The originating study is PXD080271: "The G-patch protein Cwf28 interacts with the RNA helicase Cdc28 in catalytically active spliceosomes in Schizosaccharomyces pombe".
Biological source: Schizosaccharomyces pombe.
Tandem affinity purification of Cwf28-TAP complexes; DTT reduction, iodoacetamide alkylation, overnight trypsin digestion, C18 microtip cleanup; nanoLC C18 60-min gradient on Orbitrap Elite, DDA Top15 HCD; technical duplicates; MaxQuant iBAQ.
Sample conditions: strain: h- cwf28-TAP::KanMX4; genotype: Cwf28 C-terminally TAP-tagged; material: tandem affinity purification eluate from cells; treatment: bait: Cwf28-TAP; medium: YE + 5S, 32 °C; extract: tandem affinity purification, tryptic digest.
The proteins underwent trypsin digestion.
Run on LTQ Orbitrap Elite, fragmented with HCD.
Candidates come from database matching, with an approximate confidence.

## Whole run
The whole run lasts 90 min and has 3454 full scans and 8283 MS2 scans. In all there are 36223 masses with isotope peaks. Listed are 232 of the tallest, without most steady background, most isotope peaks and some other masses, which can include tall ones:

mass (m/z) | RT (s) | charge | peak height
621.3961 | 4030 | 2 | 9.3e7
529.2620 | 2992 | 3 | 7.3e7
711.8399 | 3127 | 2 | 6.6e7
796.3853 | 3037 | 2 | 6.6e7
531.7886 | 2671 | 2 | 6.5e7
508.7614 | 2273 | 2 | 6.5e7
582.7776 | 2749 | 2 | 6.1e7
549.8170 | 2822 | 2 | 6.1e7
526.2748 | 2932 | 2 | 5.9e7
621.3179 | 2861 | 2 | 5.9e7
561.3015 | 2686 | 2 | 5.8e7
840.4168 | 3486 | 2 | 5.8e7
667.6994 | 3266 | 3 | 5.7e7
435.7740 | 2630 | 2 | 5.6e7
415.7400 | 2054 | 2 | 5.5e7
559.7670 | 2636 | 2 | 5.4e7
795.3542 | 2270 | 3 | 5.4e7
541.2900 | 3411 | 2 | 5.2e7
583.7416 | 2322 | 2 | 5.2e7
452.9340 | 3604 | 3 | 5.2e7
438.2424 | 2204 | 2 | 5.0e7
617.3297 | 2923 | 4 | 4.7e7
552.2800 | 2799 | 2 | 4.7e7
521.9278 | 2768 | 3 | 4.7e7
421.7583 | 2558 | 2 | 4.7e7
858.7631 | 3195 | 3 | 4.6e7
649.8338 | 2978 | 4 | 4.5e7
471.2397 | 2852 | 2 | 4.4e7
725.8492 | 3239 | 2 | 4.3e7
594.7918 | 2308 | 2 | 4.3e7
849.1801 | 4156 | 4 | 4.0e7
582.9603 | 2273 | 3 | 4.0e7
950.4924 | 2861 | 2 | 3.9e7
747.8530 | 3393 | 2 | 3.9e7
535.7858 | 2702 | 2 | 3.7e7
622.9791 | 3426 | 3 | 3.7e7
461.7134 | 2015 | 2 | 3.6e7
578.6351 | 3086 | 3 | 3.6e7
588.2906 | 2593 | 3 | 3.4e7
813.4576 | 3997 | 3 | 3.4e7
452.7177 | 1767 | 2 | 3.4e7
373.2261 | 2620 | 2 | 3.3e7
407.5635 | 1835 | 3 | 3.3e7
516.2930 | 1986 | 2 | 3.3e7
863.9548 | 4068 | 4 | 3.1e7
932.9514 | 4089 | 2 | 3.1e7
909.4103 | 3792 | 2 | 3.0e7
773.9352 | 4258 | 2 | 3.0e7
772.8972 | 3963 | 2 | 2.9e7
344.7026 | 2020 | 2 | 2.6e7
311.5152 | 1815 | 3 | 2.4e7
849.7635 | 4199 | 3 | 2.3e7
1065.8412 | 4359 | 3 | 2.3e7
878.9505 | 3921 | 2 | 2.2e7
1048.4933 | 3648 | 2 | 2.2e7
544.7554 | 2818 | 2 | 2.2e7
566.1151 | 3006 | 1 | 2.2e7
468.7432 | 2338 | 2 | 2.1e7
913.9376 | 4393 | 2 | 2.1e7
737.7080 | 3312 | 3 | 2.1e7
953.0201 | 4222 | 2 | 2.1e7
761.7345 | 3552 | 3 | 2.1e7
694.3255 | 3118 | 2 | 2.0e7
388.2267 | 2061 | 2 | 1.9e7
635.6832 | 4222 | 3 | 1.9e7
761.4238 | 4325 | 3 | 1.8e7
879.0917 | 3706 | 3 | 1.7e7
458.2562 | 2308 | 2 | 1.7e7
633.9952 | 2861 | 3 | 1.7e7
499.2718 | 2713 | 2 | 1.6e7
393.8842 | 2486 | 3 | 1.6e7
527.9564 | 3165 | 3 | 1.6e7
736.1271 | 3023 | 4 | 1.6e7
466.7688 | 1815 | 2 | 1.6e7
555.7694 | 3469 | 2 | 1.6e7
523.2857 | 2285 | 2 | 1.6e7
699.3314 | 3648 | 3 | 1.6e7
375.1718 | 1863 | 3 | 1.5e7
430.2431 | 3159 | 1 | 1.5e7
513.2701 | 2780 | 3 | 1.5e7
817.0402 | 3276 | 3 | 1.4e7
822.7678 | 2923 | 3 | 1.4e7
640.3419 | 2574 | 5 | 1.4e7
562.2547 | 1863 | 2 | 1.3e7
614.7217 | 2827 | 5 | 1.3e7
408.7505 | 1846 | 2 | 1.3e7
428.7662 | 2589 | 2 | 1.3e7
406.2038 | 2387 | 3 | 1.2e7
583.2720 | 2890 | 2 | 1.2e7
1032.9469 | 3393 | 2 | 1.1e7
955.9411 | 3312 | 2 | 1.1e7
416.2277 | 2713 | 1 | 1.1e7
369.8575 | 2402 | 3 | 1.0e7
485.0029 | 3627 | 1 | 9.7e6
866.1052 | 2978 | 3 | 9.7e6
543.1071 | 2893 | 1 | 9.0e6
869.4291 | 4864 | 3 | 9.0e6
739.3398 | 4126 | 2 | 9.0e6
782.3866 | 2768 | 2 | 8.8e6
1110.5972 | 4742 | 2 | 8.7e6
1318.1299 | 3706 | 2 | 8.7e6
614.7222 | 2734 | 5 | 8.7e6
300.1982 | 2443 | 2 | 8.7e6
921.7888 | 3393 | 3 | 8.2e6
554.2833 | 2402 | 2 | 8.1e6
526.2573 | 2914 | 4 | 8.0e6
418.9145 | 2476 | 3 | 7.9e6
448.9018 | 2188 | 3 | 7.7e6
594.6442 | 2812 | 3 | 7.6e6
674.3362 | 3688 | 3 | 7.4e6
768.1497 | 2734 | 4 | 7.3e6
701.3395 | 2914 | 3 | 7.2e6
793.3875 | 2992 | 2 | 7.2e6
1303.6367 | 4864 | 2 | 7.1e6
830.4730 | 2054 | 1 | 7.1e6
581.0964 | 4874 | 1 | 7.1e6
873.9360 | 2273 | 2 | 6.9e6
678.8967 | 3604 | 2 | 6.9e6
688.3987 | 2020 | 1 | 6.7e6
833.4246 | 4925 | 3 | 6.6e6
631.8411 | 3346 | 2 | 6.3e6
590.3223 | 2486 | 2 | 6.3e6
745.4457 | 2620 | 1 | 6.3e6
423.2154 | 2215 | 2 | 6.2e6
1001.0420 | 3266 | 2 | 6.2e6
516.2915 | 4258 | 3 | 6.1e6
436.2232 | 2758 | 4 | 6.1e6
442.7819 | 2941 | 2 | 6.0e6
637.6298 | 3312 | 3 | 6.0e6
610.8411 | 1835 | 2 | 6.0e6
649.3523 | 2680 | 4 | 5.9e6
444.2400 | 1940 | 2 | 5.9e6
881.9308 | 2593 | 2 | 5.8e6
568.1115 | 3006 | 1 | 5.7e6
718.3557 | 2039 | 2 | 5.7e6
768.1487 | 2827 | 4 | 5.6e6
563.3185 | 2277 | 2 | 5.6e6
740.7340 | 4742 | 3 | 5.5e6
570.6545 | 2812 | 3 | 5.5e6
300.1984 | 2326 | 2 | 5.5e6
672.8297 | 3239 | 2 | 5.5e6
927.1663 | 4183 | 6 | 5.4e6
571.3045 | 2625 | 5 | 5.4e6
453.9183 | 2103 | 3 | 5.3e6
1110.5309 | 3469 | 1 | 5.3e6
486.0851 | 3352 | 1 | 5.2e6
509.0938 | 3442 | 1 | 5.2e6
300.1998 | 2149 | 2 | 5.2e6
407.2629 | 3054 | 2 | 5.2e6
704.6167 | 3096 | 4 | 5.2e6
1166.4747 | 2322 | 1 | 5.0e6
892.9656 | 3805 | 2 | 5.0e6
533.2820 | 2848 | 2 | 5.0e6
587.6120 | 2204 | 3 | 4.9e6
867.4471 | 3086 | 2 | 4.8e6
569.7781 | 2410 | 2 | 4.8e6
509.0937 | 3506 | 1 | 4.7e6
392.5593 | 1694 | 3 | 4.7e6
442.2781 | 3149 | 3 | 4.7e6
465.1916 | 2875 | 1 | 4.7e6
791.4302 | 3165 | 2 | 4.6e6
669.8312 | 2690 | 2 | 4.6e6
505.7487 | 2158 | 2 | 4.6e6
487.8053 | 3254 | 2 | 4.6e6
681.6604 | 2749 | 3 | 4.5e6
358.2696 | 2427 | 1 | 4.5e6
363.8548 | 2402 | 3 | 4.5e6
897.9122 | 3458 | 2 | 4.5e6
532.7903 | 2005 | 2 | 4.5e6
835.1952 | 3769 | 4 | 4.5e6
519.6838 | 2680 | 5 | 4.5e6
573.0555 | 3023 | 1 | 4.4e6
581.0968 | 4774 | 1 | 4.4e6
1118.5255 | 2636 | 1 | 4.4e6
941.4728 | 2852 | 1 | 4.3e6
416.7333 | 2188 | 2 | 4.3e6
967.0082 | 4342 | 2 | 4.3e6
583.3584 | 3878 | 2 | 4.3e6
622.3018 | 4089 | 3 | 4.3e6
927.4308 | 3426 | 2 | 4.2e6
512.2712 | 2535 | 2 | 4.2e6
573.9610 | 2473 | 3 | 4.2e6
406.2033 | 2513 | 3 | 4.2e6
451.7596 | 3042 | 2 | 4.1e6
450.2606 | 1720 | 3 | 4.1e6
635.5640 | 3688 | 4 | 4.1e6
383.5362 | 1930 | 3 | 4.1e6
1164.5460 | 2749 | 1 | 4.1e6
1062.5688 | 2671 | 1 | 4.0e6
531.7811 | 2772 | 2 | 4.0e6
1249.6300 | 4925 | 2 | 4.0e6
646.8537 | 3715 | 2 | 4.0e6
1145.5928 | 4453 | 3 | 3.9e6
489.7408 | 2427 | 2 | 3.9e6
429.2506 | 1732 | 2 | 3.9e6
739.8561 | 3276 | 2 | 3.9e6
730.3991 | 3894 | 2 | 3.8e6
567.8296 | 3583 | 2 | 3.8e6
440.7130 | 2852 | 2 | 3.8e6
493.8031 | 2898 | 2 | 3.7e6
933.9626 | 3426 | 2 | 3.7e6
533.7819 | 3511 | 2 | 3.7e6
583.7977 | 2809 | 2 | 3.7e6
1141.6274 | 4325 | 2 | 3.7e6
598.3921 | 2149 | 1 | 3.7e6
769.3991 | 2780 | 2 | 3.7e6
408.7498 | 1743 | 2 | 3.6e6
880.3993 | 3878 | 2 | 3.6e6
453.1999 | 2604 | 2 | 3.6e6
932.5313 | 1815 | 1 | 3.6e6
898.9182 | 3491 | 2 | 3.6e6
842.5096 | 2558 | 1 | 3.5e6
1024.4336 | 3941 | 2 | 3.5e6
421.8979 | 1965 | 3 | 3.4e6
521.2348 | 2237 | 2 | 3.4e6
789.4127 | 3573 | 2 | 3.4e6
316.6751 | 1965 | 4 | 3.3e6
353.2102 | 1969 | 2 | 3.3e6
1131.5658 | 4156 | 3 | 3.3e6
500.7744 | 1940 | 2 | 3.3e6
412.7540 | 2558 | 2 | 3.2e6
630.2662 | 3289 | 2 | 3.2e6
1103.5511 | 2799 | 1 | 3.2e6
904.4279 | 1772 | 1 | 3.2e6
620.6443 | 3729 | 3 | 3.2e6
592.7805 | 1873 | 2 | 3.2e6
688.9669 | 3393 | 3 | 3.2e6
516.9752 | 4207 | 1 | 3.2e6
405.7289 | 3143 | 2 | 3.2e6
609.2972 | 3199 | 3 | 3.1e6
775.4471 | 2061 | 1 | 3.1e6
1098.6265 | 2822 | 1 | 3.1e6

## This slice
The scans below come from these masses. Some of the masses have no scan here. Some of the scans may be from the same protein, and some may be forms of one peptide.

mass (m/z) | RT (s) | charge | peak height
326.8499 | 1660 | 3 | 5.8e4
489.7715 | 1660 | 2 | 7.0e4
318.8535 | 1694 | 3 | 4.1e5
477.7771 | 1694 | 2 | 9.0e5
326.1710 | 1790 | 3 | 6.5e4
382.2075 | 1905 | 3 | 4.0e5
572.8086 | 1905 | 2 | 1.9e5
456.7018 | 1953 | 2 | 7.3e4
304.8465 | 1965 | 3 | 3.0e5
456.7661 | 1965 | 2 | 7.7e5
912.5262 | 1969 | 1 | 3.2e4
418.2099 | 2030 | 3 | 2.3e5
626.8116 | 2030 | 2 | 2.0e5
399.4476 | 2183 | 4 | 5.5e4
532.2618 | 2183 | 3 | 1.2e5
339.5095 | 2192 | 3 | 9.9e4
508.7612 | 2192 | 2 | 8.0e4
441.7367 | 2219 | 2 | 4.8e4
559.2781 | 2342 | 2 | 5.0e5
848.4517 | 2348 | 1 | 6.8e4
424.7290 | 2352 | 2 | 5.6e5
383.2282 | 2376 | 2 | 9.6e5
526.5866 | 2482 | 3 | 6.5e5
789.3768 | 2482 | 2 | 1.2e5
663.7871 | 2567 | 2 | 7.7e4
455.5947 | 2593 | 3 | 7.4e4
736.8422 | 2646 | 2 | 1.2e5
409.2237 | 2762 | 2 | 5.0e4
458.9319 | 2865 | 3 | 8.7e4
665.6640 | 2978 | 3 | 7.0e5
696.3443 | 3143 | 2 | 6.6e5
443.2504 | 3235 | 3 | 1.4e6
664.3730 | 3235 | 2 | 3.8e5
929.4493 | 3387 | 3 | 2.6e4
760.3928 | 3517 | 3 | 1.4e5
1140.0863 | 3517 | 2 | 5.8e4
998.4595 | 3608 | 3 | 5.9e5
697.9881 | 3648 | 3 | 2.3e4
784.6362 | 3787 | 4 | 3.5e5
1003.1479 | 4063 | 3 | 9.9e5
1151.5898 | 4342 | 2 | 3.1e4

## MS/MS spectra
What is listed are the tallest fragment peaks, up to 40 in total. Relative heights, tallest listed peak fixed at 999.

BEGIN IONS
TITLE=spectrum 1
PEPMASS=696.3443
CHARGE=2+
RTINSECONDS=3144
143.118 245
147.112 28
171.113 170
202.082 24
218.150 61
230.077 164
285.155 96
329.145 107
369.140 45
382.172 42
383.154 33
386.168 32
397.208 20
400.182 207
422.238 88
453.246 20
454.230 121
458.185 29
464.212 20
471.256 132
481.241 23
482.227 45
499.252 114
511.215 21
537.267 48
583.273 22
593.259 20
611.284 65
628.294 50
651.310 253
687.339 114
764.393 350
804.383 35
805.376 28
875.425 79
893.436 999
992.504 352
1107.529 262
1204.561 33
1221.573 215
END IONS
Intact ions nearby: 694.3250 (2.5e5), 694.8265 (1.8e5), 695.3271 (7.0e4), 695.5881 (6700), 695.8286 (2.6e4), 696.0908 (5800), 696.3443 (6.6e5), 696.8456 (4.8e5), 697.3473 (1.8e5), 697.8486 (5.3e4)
Candidates:
1. GLNDVEINDGFAK, 0.99
From: Pre-mRNA-processing protein 45 (prp45, Q09882)
Peak annotations:
a2+	143.118
y1+	147.112
b2+	171.113
internal ND-CO	202.082
y2+	218.150
internal ND	230.077
b3+	285.155
internal NDV	329.145
b4-H2O+	382.172
b4-NH3+	383.154
b4+	400.182
y4+	422.238
internal NDVE	458.185
a5+	471.256
b5-H2O+	481.241
b5-NH3+	482.227
b5+	499.252
y5+	537.267
y11++	611.284
b6+	628.294
y6+	651.310
p-H2O++	687.339
y7+	764.393
y8-H2O+	875.425
y8+	893.436
y9+	992.504
y10+	1107.529
y11+	1221.573

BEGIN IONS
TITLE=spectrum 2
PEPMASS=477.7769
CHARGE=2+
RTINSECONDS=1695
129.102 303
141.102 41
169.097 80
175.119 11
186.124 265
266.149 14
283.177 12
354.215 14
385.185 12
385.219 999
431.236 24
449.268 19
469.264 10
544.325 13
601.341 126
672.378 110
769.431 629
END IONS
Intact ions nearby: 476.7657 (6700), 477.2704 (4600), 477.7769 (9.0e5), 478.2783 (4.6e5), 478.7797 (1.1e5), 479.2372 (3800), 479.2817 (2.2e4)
Candidates:
1. GKPAGLNAAR, 0.99
From: Small ribosomal subunit protein uS12A (rps23, P0CT75)
Peak annotations:
b2-NH3+	169.097
y1+	175.119
b2+	186.124
b3-NH3+	266.149
b3+	283.177
b4+	354.215
y8++	385.219
y4+	431.236
y9++	449.268
p-NH3++	469.264
y5+	544.325
y6+	601.341
y7+	672.378
y8+	769.431

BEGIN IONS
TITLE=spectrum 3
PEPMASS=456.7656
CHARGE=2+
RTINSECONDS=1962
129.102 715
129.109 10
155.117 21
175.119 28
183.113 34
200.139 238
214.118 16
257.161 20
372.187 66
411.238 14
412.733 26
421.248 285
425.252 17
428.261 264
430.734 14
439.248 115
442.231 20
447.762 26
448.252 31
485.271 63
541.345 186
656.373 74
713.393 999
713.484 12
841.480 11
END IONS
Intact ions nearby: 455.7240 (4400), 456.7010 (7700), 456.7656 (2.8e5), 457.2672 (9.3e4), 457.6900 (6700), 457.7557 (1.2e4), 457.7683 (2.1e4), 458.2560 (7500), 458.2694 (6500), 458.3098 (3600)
Candidates:
1. AKGDIPGVR, 0.99
From: Small ribosomal subunit protein uS12A (rps23, P0CT75)
Peak annotations:
y1+	175.119
b2-NH3+	183.113
b2+	200.139
b3+	257.161
b4+	372.187
y4-NH3+	411.238
y8-NH3++	412.733
y8++	421.248
y4+	428.261
p-H2O++	447.762
p-NH3++	448.252
b5+	485.271
y5+	541.345
y6+	656.373
y7+	713.393

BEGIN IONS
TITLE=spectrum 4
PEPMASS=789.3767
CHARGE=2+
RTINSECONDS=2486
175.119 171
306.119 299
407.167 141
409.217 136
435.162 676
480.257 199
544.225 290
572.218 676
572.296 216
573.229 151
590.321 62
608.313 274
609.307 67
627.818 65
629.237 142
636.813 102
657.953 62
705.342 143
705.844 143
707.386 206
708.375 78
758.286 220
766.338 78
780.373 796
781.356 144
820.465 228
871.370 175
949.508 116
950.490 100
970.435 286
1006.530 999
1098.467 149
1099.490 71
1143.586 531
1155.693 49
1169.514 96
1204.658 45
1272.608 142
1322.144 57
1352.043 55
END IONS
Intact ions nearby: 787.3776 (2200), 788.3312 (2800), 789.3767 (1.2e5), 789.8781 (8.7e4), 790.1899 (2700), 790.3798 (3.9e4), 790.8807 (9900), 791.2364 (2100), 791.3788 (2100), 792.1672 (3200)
Candidates:
1. (pyro)-QGHEHGELVQASFR, 0.99
From: Pre-mRNA-processing protein 45 (prp45, Q09882)
Peak annotations:
y1+	175.119
b3+	306.119
a4+	407.167
y3+	409.217
b4+	435.162
y4+	480.257
a5+	544.225
b5+	572.218
y10++	572.296
y5+	608.313
y11-H2O++	627.818
b6+	629.237
y11++	636.813
y12++	705.342
y12++ M+1	705.844
y6+	707.386
b7+	758.286
p-H2O++	780.373
y7+	820.465
b8+	871.370
y8+	949.508
b9+	970.435
y9+	1006.530
y10+	1143.586
b11+	1169.514

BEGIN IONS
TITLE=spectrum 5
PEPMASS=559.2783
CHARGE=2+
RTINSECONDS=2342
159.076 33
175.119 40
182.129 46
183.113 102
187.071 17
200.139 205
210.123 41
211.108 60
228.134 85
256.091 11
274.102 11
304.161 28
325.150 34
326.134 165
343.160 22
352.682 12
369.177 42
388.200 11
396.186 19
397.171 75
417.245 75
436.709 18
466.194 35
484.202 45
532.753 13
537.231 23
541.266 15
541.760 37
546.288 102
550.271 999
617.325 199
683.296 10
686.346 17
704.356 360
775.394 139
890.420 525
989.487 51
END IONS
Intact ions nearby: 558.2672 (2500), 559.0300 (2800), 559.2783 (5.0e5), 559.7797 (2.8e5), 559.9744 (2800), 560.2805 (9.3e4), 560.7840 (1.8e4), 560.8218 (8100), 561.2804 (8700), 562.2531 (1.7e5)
Candidates:
1. QVDASAELER, 0.99
From: Pre-mRNA-processing protein 45 (prp45, Q09882)
Peak annotations:
internal AS	159.076
y1+	175.119
internal DA	187.071
a2+	200.139
b2-H2O+	210.123
b2-NH3+	211.108
b2+	228.134
internal DAS-H2O	256.091
internal DAS	274.102
y2+	304.161
b3-H2O+	325.150
b3-NH3+	326.134
b3+	343.160
y6++	352.682
y7++	388.200
b4-H2O+	396.186
b4-NH3+	397.171
y3+	417.245
y8-H2O++	436.709
b5-NH3+	484.202
y4+	546.288
p-H2O++	550.271
y5+	617.325
b7-H2O+	683.296
y6-H2O+	686.346
y6+	704.356
y7+	775.394
y8+	890.420
y9+	989.487

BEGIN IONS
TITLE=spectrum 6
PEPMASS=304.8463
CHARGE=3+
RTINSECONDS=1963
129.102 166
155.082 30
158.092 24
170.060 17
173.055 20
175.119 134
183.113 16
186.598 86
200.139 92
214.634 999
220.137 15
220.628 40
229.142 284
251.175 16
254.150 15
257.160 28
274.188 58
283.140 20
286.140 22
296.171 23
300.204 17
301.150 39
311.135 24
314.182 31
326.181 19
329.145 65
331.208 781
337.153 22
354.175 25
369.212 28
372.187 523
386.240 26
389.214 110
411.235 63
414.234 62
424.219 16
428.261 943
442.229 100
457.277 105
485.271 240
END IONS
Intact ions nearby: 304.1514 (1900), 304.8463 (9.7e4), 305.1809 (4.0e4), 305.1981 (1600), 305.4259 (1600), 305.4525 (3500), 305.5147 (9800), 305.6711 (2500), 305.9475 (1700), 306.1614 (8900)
The same neutral mass as scan 3, at another charge and at about the same time. The peaks in common include that scan's b2+, b3+, b4+, b5+, y1+ and y4+.
Candidates:
1. AKGDIPGVR, 0.99
From: Small ribosomal subunit protein uS12A (rps23, P0CT75)
Peak annotations:
internal PG	155.082
y1-NH3+	158.092
internal GD	173.055
y1+	175.119
b2-NH3+	183.113
b4++	186.598
b2+	200.139
y4++	214.634
internal PGV	254.150
b3+	257.160
y2+	274.188
internal GDI	286.140
internal KGD	301.150
y3-NH3+	314.182
y3+	331.208
b4-H2O+	354.175
b4+	372.187
y4-NH3+	411.235
internal KGDI	414.234
y4+	428.261
a5+	457.277
b5+	485.271

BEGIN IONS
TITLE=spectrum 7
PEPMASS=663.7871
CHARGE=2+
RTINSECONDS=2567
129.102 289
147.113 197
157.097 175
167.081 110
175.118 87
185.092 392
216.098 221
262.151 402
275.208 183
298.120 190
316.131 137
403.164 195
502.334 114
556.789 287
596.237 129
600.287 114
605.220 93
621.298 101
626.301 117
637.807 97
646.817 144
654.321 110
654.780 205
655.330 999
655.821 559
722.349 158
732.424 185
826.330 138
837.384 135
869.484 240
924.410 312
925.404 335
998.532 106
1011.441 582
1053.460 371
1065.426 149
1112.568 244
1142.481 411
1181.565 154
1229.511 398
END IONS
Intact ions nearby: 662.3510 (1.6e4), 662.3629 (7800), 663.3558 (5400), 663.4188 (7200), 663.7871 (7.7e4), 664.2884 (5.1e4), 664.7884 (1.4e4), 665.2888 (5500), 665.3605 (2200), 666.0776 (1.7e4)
Candidates:
1. PSMSSDTMIDSR, 0.99
From: Pre-mRNA-processing protein 45 (prp45, Q09882)
Peak annotations:
a2+	157.097
b2-H2O+	167.081
y1+	175.118
b2+	185.092
y2+	262.151
b3-H2O+	298.120
b3+	316.131
b4+	403.164
b6+	605.220
y5+	621.298
p-H2O++	654.780
y6+	722.349
y7+	837.384
y8+	924.410
y9+	1011.441
b10+	1065.426
y10+	1142.481
y11+	1229.511

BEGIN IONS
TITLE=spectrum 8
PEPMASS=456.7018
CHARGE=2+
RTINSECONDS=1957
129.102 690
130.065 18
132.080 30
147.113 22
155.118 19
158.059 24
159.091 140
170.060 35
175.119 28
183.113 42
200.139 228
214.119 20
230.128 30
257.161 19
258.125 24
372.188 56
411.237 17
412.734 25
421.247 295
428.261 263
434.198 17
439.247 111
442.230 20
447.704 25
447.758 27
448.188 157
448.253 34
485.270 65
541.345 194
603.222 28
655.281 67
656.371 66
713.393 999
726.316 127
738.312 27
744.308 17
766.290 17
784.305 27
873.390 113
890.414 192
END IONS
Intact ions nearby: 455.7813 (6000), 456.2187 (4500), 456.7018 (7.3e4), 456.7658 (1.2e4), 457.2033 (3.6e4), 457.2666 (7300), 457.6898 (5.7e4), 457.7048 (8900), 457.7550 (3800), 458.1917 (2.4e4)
Candidates:
1. WADAHYK with a sodium ion in place of a proton (+21.982 Da) (unlocalised), 0.40
From: Small ribosomal subunit protein uS12A (rps23, P0CT75), if the peptide is right
Peak annotations:
y1-H2O+	129.102
y1+	147.113
immonium W	159.091
a2+	230.128
b2+	258.125
p-H2O++	447.704
p-NH3++	448.188
b5+	603.222
y5+	655.281
y6+	726.316
b6+	766.290

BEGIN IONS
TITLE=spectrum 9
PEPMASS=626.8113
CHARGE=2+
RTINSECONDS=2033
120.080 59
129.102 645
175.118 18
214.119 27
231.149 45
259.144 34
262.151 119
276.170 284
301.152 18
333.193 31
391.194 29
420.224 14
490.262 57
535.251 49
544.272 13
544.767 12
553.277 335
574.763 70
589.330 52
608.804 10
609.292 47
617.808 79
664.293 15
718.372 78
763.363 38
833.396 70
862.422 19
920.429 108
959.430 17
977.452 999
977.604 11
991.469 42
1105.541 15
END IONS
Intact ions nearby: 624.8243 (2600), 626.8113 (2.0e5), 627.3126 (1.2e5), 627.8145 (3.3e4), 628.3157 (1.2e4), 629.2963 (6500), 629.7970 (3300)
Candidates:
1. FKGSDEVVESR, 0.99
From: Pre-mRNA-processing protein 45 (prp45, Q09882)
Peak annotations:
immonium F	120.080
y1+	175.118
b2-NH3+	259.144
y2+	262.151
b2+	276.170
b3+	333.193
y3+	391.194
b4+	420.224
y4+	490.262
b5+	535.251
y10-H2O++	544.272
y10-NH3++	544.767
y10++	553.277
y5+	589.330
p-H2O++	617.808
b6+	664.293
y6+	718.372
b7+	763.363
y7+	833.396
b8+	862.422
y8+	920.429
y9+	977.452
b9+	991.469
y10+	1105.541

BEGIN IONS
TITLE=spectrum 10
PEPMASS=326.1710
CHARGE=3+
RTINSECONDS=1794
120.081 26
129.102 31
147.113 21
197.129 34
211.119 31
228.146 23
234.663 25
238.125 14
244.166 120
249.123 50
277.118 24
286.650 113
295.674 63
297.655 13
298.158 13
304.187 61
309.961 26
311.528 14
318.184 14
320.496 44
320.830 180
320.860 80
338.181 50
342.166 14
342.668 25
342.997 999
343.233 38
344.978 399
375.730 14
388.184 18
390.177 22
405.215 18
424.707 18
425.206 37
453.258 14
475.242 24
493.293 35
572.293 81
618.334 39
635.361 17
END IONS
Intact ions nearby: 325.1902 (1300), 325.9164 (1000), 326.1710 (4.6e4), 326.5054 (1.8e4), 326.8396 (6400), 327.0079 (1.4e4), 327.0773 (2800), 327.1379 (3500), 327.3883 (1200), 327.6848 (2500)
Candidates:
1. KFEPHYR, 0.90
From: Small ribosomal subunit protein eS24A (rps2401, O13784) (or a close relative)
Peak annotations:
immonium F	120.081
y3++	238.125
y4++	286.650
p-NH3+++	320.496
y2+	338.181
y5-H2O++	342.166
b3-NH3+	388.184
b3+	405.215
y6++	424.707
y3+	475.242
y4+	572.293

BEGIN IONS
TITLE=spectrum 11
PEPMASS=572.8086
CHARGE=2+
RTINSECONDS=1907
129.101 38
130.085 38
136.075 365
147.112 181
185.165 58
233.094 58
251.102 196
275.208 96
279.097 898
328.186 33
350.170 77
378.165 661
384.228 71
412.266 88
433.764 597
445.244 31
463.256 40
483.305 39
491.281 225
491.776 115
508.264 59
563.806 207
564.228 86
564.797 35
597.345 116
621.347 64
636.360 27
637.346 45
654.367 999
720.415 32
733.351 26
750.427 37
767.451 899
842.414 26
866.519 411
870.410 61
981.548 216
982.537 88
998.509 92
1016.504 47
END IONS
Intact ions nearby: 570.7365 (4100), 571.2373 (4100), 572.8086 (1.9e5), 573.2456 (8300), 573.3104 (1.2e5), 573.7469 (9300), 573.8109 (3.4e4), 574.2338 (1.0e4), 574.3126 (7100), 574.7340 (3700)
Candidates:
1. YDVLGNAHKK, 0.99
From: Pre-mRNA-processing protein 45 (prp45, Q09882)
Peak annotations:
y1-H2O+	129.101
y1-NH3+	130.085
immonium Y	136.075
y1+	147.112
a2+	251.102
y2+	275.208
b2+	279.097
internal DVL	328.186
a3+	350.170
b3+	378.165
y7++	384.228
y3+	412.266
y8++	433.764
y4+	483.305
y9++	491.281
p-H2O++	563.806
y5+	597.345
y6-NH3+	637.346
y6+	654.367
b7+	733.351
y7-NH3+	750.427
y7+	767.451
a8+	842.414
y8+	866.519
b8+	870.410
y9+	981.548
b9+	998.509

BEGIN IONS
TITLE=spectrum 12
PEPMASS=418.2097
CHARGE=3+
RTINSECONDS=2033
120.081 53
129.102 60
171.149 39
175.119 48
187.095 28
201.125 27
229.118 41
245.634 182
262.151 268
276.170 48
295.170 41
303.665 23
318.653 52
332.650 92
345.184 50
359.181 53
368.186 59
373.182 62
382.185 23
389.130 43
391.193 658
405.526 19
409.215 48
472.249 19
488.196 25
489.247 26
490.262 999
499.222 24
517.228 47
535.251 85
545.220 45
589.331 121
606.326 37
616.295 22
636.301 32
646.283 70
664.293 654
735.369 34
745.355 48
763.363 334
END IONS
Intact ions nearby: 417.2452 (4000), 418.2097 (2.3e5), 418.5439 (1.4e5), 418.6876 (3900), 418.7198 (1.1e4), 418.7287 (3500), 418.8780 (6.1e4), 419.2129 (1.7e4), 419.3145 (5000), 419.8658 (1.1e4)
Same neutral mass as scan 9, at another charge and at about the same time. The peaks in common include scan 9's b5+, b6+, b7+, y1+, y2+, y3+, y4+ and y5+.
Candidates:
1. FKGSDEVVESR, 0.99
From: Pre-mRNA-processing protein 45 (prp45, Q09882)
Peak annotations:
immonium F	120.081
y1+	175.119
y3-H2O++	187.095
internal EV-CO	201.125
internal EV	229.118
y4++	245.634
y2+	262.151
b2+	276.170
y5++	295.170
b6++	332.650
y3-H2O+	373.182
b7++	382.185
internal GSDE	389.130
y3+	391.193
y4-H2O+	472.249
y4+	490.262
b5+	535.251
y5+	589.331
a6+	636.301
b6-H2O+	646.283
b6+	664.293
a7+	735.369
b7-H2O+	745.355
b7+	763.363

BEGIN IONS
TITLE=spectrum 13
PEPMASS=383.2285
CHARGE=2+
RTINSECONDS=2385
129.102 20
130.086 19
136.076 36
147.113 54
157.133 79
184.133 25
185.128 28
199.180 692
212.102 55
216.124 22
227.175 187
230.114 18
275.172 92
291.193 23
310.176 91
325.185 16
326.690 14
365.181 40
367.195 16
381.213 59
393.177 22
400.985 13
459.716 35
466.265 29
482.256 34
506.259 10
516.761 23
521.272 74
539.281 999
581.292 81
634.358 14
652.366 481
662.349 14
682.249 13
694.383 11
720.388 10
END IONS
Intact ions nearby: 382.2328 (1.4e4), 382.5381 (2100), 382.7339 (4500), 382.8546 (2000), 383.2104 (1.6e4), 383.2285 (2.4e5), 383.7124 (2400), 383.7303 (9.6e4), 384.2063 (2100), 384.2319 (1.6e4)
Candidates:
1. LLGTAYK, 0.99
From: Small ribosomal subunit protein uS12A (rps23, P0CT75)
Peak annotations:
y1-H2O+	129.102
y1-NH3+	130.086
immonium Y	136.076
y1+	147.113
a2+	199.180
internal GTA-H2O	212.102
b2+	227.175
internal GTA	230.114
y2+	310.176
y6++	326.690
y3+	381.213
internal GTAY	393.177
y4+	482.256
y5-H2O+	521.272
y5+	539.281
y6-H2O+	634.358
y6+	652.366

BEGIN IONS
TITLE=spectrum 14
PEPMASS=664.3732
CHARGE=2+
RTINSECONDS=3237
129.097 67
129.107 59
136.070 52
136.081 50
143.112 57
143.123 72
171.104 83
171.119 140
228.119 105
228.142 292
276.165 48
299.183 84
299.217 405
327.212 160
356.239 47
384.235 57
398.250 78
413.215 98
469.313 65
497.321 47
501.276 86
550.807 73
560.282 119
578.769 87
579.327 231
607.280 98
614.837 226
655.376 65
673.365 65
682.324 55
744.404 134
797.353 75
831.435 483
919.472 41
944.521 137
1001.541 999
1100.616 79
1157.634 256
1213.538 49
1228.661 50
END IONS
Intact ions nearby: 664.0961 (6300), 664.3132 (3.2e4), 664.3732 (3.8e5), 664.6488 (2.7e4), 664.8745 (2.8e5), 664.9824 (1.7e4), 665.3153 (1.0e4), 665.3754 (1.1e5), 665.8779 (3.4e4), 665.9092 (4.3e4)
Candidates:
1. VAGVGLSALFHEK, 0.99
From: Small ribosomal subunit protein uS12A (rps23, P0CT75)
Peak annotations:
y3+	413.215
y9++	501.276
y10++	550.807
y4+	560.282
y11++	579.327
y12++	614.837
b8+	655.376
y5+	673.365
y6+	744.404
y7+	831.435
y8+	944.521
y9+	1001.541
y10+	1100.616
y11+	1157.634
y12+	1228.661

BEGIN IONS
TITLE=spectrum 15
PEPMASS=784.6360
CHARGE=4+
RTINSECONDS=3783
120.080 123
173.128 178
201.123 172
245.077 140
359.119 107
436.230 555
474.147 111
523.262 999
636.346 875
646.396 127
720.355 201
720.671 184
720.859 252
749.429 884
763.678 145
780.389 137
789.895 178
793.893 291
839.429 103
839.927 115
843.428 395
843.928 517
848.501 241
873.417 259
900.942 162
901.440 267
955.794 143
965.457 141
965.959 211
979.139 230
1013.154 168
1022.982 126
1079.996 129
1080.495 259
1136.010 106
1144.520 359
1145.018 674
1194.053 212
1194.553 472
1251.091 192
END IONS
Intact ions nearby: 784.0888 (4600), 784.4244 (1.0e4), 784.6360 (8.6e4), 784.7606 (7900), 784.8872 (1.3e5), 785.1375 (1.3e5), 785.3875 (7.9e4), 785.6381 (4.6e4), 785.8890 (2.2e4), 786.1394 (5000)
Candidates:
1. KVTAFVPHDGC(cam)LNFVDENDEVLLSGFGR, 0.90
From: Small ribosomal subunit protein uS12A (rps23, P0CT75)
Peak annotations:
immonium F	120.080
internal VT-CO	173.128
internal VT	201.123
internal DE	245.077
internal DEN	359.119
y4+	436.230
internal DEND	474.147
y5+	523.262
y6+	636.346
b6+	646.396
b13++	720.355
b13++ M+1	720.859
y7+	749.429
b14++	793.893
b15++	843.428
b15++ M+1	843.928
y8+	848.501
b16++	900.942
b16++ M+1	901.440
b17++	965.457
b17++ M+1	965.959
b19++	1079.996
b19++ M+1	1080.495
b20-NH3++	1136.010
b20++	1144.520
b20++ M+1	1145.018
b21++	1194.053
b21++ M+1	1194.553

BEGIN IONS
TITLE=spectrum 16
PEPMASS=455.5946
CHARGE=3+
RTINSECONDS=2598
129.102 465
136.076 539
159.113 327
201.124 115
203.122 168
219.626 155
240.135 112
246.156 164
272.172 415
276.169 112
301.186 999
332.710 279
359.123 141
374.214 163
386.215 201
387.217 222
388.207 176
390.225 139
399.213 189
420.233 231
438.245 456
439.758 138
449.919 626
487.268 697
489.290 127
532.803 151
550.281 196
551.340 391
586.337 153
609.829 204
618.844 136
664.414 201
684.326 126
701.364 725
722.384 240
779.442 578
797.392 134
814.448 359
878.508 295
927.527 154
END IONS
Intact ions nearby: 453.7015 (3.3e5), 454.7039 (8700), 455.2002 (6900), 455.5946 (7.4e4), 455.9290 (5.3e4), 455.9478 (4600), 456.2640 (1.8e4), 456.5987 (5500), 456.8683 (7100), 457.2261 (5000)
Candidates:
1. KQMVVDILHPGK, 0.99
From: Small ribosomal subunit protein eS24A (rps2401, O13784) (or a close relative)
Peak annotations:
y1-H2O+	129.102
y4++	219.626
b2-NH3+	240.135
y5++	276.169
y3+	301.186
y6++	332.710
b3+	388.207
y7++	390.225
b7-NH3++	399.213
y4-H2O+	420.233
y4+	438.245
y8++	439.758
p-NH3+++	449.919
b4+	487.268
y9++	489.290
b9++	532.803
b5+	586.337
b11++	609.829
y11++	618.844
y6+	664.414
b6-NH3+	684.326
b6+	701.364
y7+	779.442
b7+	814.448
y8+	878.508
b8+	927.527

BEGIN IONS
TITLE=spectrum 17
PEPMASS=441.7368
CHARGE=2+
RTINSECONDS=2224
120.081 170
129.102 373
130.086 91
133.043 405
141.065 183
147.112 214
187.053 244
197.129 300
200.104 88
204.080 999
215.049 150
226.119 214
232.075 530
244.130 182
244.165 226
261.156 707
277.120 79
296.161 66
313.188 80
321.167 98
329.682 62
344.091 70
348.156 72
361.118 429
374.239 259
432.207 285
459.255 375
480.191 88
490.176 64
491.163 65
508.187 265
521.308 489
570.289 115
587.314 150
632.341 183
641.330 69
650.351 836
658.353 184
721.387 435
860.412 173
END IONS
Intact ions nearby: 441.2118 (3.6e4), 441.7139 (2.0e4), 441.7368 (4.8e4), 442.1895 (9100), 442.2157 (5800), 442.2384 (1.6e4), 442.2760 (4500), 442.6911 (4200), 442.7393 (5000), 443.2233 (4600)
Candidates:
1. (pyro)-QIAQSQPK, 0.99
From: Pre-mRNA-processing protein 45 (prp45, Q09882)
Peak annotations:
y1-H2O+	129.102
y1-NH3+	130.086
y1+	147.112
a2+	197.129
y2+	244.165
b3+	296.161
y6-NH3++	321.167
y6++	329.682
y4+	459.255
y5-NH3+	570.289
y5+	587.314
y6-NH3+	641.330
y6+	658.353

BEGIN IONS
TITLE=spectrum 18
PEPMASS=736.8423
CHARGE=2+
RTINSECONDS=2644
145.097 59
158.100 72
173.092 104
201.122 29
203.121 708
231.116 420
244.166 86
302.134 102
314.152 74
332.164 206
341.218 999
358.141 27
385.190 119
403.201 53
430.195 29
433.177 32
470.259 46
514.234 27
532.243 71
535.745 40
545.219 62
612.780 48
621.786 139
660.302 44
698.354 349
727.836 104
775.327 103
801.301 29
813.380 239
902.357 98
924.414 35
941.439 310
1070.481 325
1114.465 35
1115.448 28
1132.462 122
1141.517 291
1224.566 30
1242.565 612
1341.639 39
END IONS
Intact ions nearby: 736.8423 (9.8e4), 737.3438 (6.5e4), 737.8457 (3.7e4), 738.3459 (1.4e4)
Candidates:
1. MVTAEQDPMEPPK, 0.99
From: Pre-mRNA-processing protein 45 (prp45, Q09882)
Peak annotations:
internal TA-CO	145.097
internal TA	173.092
internal VT	201.122
a2+	203.121
b2+	231.116
y2+	244.166
internal TAE	302.134
b3-H2O+	314.152
b3+	332.164
y3+	341.218
internal PME	358.141
b4-H2O+	385.190
b4+	403.201
internal TAEQ	430.195
y4+	470.259
b5-H2O+	514.234
b5+	532.243
y9++	535.745
y11-H2O++	612.780
y11++	621.786
b6+	660.302
y6+	698.354
p-H2O++	727.836
b7+	775.327
y7+	813.380
y8-NH3+	924.414
y8+	941.439
y9+	1070.481
b10-NH3+	1115.448
b10+	1132.462
y10+	1141.517
y11-H2O+	1224.566
y11+	1242.565
y12+	1341.639

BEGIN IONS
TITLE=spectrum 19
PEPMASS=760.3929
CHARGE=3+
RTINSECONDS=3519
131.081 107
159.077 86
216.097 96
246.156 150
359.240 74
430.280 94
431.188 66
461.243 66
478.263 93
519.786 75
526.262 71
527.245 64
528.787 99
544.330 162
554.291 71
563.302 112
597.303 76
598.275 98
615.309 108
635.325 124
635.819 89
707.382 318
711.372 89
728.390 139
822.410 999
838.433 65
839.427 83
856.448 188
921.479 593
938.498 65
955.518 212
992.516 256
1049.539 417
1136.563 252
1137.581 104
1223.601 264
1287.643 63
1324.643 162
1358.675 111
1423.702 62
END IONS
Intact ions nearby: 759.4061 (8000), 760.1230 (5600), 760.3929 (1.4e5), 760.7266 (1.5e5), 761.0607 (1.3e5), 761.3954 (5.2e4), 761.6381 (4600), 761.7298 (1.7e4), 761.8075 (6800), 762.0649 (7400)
Candidates:
1. SAGNTLALQVTSSGAVDYNAIAR, 0.99
From: Pre-mRNA-processing protein 45 (prp45, Q09882)
Peak annotations:
a2+	131.081
b2+	159.077
b3+	216.097
y2+	246.156
y3+	359.240
y4+	430.280
b5+	431.188
y8++	461.243
b6-H2O+	526.262
b6-NH3+	527.245
y5+	544.330
b7-H2O+	597.303
b7-NH3+	598.275
b7+	615.309
y6+	707.382
b8-NH3+	711.372
b8+	728.390
y7+	822.410
b9-H2O+	838.433
b9-NH3+	839.427
b9+	856.448
y8+	921.479
b10-NH3+	938.498
b10+	955.518
y9+	992.516
y10+	1049.539
y11+	1136.563
y12+	1223.601
b14+	1287.643
y13+	1324.643
b15+	1358.675
y14+	1423.702

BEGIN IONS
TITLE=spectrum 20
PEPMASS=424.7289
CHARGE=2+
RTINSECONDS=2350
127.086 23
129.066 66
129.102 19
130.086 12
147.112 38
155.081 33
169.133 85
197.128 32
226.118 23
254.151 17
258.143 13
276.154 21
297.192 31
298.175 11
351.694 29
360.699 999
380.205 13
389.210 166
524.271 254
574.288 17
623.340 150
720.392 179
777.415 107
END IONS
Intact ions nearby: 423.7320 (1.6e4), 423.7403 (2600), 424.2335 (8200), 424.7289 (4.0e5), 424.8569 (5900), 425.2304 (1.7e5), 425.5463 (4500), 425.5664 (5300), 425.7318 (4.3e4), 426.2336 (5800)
Candidates:
1. AGPVTFEK, 0.99
From: Pre-mRNA-processing protein 45 (prp45, Q09882)
Peak annotations:
internal GP-CO	127.086
b2+	129.066
y1-H2O+	129.102
y1-NH3+	130.086
y1+	147.112
internal GP	155.081
internal PV-CO	169.133
internal PV	197.128
b3+	226.118
internal GPV	254.151
y2-H2O+	258.143
y2+	276.154
internal PVT	298.175
y6-H2O++	351.694
y6++	360.699
y7-H2O++	380.205
y7++	389.210
y4+	524.271
internal PVTFE	574.288
y5+	623.340
y6+	720.392
y7+	777.415

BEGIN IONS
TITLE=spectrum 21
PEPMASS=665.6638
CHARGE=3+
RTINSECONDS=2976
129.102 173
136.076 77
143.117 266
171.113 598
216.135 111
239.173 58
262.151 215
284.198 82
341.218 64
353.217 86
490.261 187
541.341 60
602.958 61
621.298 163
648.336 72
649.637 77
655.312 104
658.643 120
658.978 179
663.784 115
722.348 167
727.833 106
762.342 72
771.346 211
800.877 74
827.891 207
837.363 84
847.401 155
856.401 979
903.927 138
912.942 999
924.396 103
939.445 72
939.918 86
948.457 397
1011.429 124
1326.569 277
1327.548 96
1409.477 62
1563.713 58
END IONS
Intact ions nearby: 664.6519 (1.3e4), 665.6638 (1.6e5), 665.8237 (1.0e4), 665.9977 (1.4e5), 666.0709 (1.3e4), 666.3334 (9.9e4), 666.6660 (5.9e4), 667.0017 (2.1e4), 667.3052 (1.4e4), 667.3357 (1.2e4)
Relative to scan 7, the neutral mass is about 668.41 Da heavier. Recurring here: that scan's y2+, y5+, y6+, y8+ and y9+.
Candidates:
1. VALGLSKPSMSSDTMIDSR, 0.90
From: Pre-mRNA-processing protein 45 (prp45, Q09882)
Peak annotations:
a2+	143.117
b2+	171.113
internal SK	216.135
y2+	262.151
b3+	284.198
b4+	341.218
y4+	490.261
b6+	541.341
y5+	621.298
y12++	663.784
y6+	722.348
y13++	727.833
y14-H2O++	762.342
y14++	771.346
y15++	827.891
y7+	837.363
y16-H2O++	847.401
y16++	856.401
y17-H2O++	903.927
y17++	912.942
y8+	924.396
y18-H2O++	939.445
y18++	948.457
y9+	1011.429
y12+	1326.569

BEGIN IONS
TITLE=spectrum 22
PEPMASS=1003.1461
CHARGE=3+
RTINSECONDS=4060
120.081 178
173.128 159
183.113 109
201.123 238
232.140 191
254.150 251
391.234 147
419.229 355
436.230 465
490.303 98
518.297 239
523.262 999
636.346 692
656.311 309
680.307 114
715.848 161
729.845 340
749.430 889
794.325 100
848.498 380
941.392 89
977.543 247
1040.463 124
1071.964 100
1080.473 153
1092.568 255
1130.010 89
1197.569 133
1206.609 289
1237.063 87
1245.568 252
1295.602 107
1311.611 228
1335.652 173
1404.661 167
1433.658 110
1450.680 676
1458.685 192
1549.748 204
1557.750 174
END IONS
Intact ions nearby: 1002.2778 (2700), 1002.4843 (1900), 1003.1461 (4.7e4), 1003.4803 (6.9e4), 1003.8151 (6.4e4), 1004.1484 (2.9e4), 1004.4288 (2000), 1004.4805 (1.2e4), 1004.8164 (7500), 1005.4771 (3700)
Compared with scan 15, the neutral mass is about 128.10 Da lighter. Recurring here: that scan's y4+, y5+, y6+, y7+ and y8+. Moved by the same mass, divided by the ion's charge: that scan's b6+ to 518.297 (b5+ here), b13++ to 656.311 (b12++ here), b14++ to 729.845 (b13++ here), b20++ to 1080.473 (b19++ here), b21++ to 1130.010 (b20++ here).
Candidates:
1. VTAFVPHDGC(cam)LNFVDENDEVLLSGFGR, 0.99
From: Small ribosomal subunit protein uS12A (rps23, P0CT75)
Peak annotations:
immonium F	120.081
a2+	173.128
b2-H2O+	183.113
b2+	201.123
y2+	232.140
b3-H2O+	254.150
a4+	391.234
b4+	419.229
y4+	436.230
a5+	490.303
b5+	518.297
y5+	523.262
y6+	636.346
b12++	656.311
b13++	729.845
y7+	749.430
y8+	848.498
y9+	977.543
b19-NH3++	1071.964
b19++	1080.473
y10+	1092.568
b20++	1130.010
b11+	1197.569
y11+	1206.609
y22-NH3++	1237.063
y22++	1245.568
b12+	1311.611
y12+	1335.652
y13-NH3+	1433.658
y13+	1450.680
b13+	1458.685
y14+	1549.748
b14+	1557.750

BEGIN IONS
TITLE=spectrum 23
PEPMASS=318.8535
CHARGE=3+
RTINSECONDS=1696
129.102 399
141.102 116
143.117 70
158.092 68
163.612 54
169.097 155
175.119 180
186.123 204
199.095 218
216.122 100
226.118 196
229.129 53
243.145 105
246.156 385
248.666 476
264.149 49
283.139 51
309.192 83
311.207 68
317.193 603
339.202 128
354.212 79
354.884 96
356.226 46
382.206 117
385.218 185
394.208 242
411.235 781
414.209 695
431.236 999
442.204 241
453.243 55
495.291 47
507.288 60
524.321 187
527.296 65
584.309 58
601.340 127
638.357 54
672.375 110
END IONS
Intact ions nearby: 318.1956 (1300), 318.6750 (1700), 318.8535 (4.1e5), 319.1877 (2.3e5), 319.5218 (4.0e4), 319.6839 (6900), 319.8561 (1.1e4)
Same neutral mass as scan 2, in a different charge state and at about the same time. The peaks in common include that scan's b2+, b4+, y1+, y4+, y6+, y7+ and y8++.
Candidates:
1. GKPAGLNAAR, 0.99
From: Small ribosomal subunit protein uS12A (rps23, P0CT75)
Peak annotations:
y1-NH3+	158.092
b2-NH3+	169.097
y1+	175.119
b2+	186.123
y4++	216.122
internal PAG	226.118
y2-NH3+	229.129
y2+	246.156
y5-NH3++	264.149
y3+	317.193
internal PAGL	339.202
b4+	354.212
b9-NH3++	382.206
y8++	385.218
b5-NH3+	394.208
b5+	411.235
y4-NH3+	414.209
y4+	431.236
internal PAGLN	453.243
b6-NH3+	507.288
b6+	524.321
y5-NH3+	527.296
y6-NH3+	584.309
y6+	601.340
b7+	638.357
y7+	672.375

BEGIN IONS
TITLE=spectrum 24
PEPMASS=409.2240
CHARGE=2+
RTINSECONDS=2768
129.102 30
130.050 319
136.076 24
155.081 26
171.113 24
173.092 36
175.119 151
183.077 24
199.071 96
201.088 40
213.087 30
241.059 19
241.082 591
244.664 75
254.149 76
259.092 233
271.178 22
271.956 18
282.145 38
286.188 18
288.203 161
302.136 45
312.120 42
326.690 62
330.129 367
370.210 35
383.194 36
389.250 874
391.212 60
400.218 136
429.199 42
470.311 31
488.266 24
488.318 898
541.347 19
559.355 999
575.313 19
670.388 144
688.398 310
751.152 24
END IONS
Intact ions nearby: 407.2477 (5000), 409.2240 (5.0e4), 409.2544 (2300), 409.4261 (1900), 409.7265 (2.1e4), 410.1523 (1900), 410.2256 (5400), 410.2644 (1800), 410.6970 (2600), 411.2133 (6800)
Candidates:
1. (ac)-SEAVTIR, 0.99
From: Small ribosomal subunit protein eS24A (rps2401, O13784) (or a close relative)
Peak annotations:
b1+	130.050
internal AV	171.113
internal EA-CO	173.092
y1+	175.119
internal EA-H2O	183.077
internal EA	201.088
b2-H2O+	241.082
y4++	244.664
b2+	259.092
y2-NH3+	271.178
y2+	288.203
a3+	302.136
b3-H2O+	312.120
b3+	330.129
y3+	389.250
p-H2O++	400.218
b4+	429.199
y4-H2O+	470.311
y4+	488.318
y5-H2O+	541.347
y5+	559.355
y6-H2O+	670.388
y6+	688.398

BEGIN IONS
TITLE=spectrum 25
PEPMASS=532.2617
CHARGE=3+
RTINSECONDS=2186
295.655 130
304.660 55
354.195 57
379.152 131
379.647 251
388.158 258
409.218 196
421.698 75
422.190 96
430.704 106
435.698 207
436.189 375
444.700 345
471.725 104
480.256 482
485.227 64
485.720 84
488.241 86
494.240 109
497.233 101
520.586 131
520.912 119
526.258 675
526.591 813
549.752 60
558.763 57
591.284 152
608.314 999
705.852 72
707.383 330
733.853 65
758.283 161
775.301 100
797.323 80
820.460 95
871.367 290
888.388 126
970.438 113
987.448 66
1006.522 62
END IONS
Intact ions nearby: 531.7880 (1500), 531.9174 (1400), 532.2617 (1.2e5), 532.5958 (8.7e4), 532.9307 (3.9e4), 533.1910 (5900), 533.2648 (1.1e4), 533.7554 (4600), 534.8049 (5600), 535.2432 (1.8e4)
Compared with scan 4, this peptide measures about 17.02 Da heavier. Shared peaks include scan 4's y3+, y4+, y5+, y6+, y7+ and y9+. Shifted by that mass: that scan's b7+ to 775.301, b8+ to 888.388, b9+ to 987.448.
Candidates:
1. QGHEHGELVQASFR, 0.99
From: Pre-mRNA-processing protein 45 (prp45, Q09882)
Peak annotations:
y5-H2O++	295.655
y5++	304.660
y6++	354.195
b7-H2O++	379.152
b7-NH3++	379.647
b7++	388.158
y3+	409.218
b8-H2O++	435.698
b8-NH3++	436.189
b8++	444.700
y4+	480.256
b9-H2O++	485.227
b9-NH3++	485.720
b9++	494.240
p-H2O+++	526.258
p-NH3+++	526.591
b10-NH3++	549.752
y5-NH3+	591.284
y5+	608.314
y6+	707.383
y13++	733.853
b7-NH3+	758.283
b7+	775.301
y7+	820.460
b8-NH3+	871.367
b8+	888.388
b9-NH3+	970.438
b9+	987.448
y9+	1006.522

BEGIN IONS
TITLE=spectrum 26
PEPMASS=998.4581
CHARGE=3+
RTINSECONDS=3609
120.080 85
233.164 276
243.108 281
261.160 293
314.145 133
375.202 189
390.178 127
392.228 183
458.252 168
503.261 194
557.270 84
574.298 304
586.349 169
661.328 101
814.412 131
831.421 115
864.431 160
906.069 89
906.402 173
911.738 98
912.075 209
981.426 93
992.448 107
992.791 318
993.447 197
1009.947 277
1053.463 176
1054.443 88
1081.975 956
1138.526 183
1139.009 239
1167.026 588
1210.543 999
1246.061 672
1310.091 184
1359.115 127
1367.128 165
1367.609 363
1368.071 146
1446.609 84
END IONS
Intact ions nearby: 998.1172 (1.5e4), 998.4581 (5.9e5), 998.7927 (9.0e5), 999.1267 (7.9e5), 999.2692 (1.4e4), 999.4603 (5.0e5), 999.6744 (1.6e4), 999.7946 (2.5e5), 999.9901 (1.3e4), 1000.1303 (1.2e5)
Candidates:
1. LFNQASGLGSGFQDEDSYNVYDKPWR, 0.99
From: Pre-mRNA-processing protein 45 (prp45, Q09882)
Peak annotations:
immonium F	120.080
a2+	233.164
internal NQ	243.108
b2+	261.160
internal NQA	314.145
b3+	375.202
internal FNQ	390.178
y3+	458.252
b4+	503.261
b5-NH3+	557.270
b5+	574.298
y4+	586.349
b6+	661.328
b8-NH3+	814.412
y6+	864.431
y24+++	911.738
y24+++ M+1	912.075
p-H2O+++	992.448
p-NH3+++	992.791
y16++	1009.947
y17++	1053.463
y18++	1081.975
y19++	1138.526
y20++	1167.026
y21++	1210.543
y22++	1246.061
y23++	1310.091

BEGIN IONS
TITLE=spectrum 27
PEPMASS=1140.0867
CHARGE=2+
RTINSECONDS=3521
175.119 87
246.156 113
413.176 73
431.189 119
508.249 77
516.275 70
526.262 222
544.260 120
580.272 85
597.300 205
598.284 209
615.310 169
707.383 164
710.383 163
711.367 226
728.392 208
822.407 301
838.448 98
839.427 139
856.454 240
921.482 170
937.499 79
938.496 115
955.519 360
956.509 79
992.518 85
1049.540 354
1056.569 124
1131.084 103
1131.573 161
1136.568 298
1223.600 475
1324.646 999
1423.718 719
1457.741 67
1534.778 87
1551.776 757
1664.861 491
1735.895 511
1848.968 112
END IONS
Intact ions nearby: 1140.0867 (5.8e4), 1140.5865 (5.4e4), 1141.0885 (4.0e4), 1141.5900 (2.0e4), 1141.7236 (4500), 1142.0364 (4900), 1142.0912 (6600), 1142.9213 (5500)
The same neutral mass as scan 19, at another charge and at about the same time. Shared peaks include that scan's y7+, y8+, y9+, y10+, y11+, y12+, y13+ and y14+.
Candidates:
1. SAGNTLALQVTSSGAVDYNAIAR, 0.99
From: Pre-mRNA-processing protein 45 (prp45, Q09882)
Peak annotations:
y1+	175.119
y2+	246.156
b5-H2O+	413.176
b5+	431.189
b6-H2O+	526.262
b7-H2O+	597.300
b7-NH3+	598.284
b7+	615.310
y6+	707.383
b8-H2O+	710.383
b8-NH3+	711.367
b8+	728.392
y7+	822.407
b9-H2O+	838.448
b9-NH3+	839.427
b9+	856.454
y8+	921.482
b10-NH3+	938.496
b10+	955.519
y9+	992.518
y10+	1049.540
b11+	1056.569
p-H2O++	1131.084
p-NH3++	1131.573
y11+	1136.568
y12+	1223.600
y13+	1324.646
y14+	1423.718
y15+	1551.776
y16+	1664.861
y17+	1735.895
y18+	1848.968

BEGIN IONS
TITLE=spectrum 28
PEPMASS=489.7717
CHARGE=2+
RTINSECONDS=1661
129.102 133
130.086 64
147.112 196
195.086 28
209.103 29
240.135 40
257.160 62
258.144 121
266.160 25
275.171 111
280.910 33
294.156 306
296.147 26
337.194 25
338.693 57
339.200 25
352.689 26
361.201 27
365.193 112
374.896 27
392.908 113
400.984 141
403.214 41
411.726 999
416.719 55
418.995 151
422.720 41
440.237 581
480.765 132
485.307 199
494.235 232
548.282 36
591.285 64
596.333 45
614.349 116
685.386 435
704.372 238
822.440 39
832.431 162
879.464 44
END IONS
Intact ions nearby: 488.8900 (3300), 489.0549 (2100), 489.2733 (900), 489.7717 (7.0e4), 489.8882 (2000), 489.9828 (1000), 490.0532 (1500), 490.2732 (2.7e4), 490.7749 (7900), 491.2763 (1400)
Candidates:
1. VGHAEPIQK, 0.99
From: Small ribosomal subunit protein eS24A (rps2401, O13784)
Peak annotations:
a2+	129.102
y1-NH3+	130.086
y1+	147.112
internal GH	195.086
internal HA	209.103
y2-H2O+	257.160
y2-NH3+	258.144
a3+	266.160
y2+	275.171
b3+	294.156
b6++	296.147
internal PIQ	339.200
b7++	352.689
b4+	365.193
y7-NH3++	403.214
y7++	411.726
b8++	416.719
y8++	440.237
p-H2O++	480.765
y4+	485.307
b5+	494.235
b6+	591.285
y5-H2O+	596.333
y5+	614.349
y6+	685.386
b7+	704.372
y7+	822.440
b8+	832.431
y8+	879.464

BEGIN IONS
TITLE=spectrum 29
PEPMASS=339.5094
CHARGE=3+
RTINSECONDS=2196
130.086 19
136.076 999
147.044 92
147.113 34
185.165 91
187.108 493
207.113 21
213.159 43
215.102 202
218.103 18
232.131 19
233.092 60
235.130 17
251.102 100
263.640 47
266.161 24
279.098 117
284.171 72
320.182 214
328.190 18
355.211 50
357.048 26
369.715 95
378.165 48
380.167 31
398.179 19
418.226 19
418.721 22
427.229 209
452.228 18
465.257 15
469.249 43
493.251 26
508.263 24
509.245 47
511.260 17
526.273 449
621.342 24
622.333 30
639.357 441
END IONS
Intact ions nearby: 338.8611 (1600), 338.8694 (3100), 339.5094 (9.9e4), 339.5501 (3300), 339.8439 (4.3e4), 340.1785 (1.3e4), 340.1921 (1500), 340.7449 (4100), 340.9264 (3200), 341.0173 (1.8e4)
Relative to scan 11, the neutral mass is about 128.10 Da lighter. The peaks in common include scan 11's b2+, b3+ and y1+. Shifted by that mass: scan 11's y3+ to 284.171 (y2+ here), y4+ to 355.211 (y3+ here), y5+ to 469.249 (y4+ here), y6+ to 526.273 (y5+ here), y7+ to 639.357 (y6+ here).
Candidates:
1. YDVLGNAHK, 0.99
From: Pre-mRNA-processing protein 45 (prp45, Q09882)
Peak annotations:
y1-NH3+	130.086
immonium Y	136.076
y1+	147.113
internal VL-CO	185.165
internal DV-CO	187.108
internal VL	213.159
internal DV	215.102
y4++	235.130
a2+	251.102
y5++	263.640
y2-H2O+	266.161
b2+	279.098
y2+	284.171
y6++	320.182
y3+	355.211
y7++	369.715
b3+	378.165
internal GNAH	380.167
y8-H2O++	418.226
y8-NH3++	418.721
y8++	427.229
y4-NH3+	452.228
y4+	469.249
y5-NH3+	509.245
y5+	526.273
y6-NH3+	622.333
y6+	639.357

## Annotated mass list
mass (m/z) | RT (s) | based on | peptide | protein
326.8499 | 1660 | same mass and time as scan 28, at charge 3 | VGHAEPIQK | rps2401
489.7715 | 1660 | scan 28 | VGHAEPIQK | rps2401
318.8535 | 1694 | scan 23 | GKPAGLNAAR | rps23
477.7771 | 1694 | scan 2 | GKPAGLNAAR | rps23
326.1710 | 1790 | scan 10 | KFEPHYR | rps2401 (or a close relative)
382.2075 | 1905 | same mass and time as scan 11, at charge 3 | YDVLGNAHKK | prp45
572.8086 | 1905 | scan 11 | YDVLGNAHKK | prp45
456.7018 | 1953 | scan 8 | WADAHYK with a sodium ion in place of a proton (+21.982 Da) (unlocalised) (only a guess) | rps23, if the peptide is right
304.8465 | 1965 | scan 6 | AKGDIPGVR | rps23
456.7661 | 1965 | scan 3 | AKGDIPGVR | rps23
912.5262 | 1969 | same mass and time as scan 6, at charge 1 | AKGDIPGVR | rps23
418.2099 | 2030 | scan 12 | FKGSDEVVESR | prp45
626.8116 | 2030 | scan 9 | FKGSDEVVESR | prp45
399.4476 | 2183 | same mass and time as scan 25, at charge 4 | QGHEHGELVQASFR | prp45
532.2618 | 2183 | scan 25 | QGHEHGELVQASFR | prp45
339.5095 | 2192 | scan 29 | YDVLGNAHK | prp45
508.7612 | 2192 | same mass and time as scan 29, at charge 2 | YDVLGNAHK | prp45
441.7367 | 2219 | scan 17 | (pyro)-QIAQSQPK | prp45
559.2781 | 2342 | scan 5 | QVDASAELER | prp45
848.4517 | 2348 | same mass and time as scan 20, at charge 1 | AGPVTFEK | prp45
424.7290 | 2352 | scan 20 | AGPVTFEK | prp45
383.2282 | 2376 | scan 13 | LLGTAYK | rps23
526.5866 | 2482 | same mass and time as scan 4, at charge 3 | (pyro)-QGHEHGELVQASFR | prp45
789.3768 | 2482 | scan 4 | (pyro)-QGHEHGELVQASFR | prp45
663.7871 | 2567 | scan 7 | PSMSSDTMIDSR | prp45
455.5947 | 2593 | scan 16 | KQMVVDILHPGK | rps2401 (or a close relative)
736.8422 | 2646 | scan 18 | MVTAEQDPMEPPK | prp45
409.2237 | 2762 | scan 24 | (ac)-SEAVTIR | rps2401 (or a close relative)
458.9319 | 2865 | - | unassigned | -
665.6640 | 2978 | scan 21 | VALGLSKPSMSSDTMIDSR | prp45
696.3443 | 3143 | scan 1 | GLNDVEINDGFAK | prp45
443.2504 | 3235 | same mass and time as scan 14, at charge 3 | VAGVGLSALFHEK | rps23
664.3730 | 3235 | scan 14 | VAGVGLSALFHEK | rps23
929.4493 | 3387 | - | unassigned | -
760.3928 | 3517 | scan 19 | SAGNTLALQVTSSGAVDYNAIAR | prp45
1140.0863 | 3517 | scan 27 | SAGNTLALQVTSSGAVDYNAIAR | prp45
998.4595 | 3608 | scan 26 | LFNQASGLGSGFQDEDSYNVYDKPWR | prp45
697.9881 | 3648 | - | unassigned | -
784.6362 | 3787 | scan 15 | KVTAFVPHDGC(cam)LNFVDENDEVLLSGFGR | rps23
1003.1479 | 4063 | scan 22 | VTAFVPHDGC(cam)LNFVDENDEVLLSGFGR | rps23
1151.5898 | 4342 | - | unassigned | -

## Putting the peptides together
- Scans 1, 4, 5, 7, 9, 11, 12, 17, 18, 19, 20, 21, 25, 26, 27 and 29: 13 peptides of Pre-mRNA-processing protein 45 (prp45, Q09882). These scans cover residues 86-122, 164-171, 204-216, 278-290, 432-476, 493-502 and 509-537 of its 557 residues.
- Scans 2, 3, 6, 13, 14, 15, 22 and 23: 6 peptides of Small ribosomal subunit protein uS12A (rps23, P0CT75). These scans cover residues 2-11, 31-37, 80-107, 111-119 and 125-137 of its 143 residues. Scan 8 may belong here too.
- Scans 10, 16, 24 and 28: 4 peptides of Small ribosomal subunit protein eS24A (rps2401, O13784). These scans cover residues 2-8, 21-32, 84-90 and 94-102 of its 134 residues. 3 of the peptides could also come from a close relative.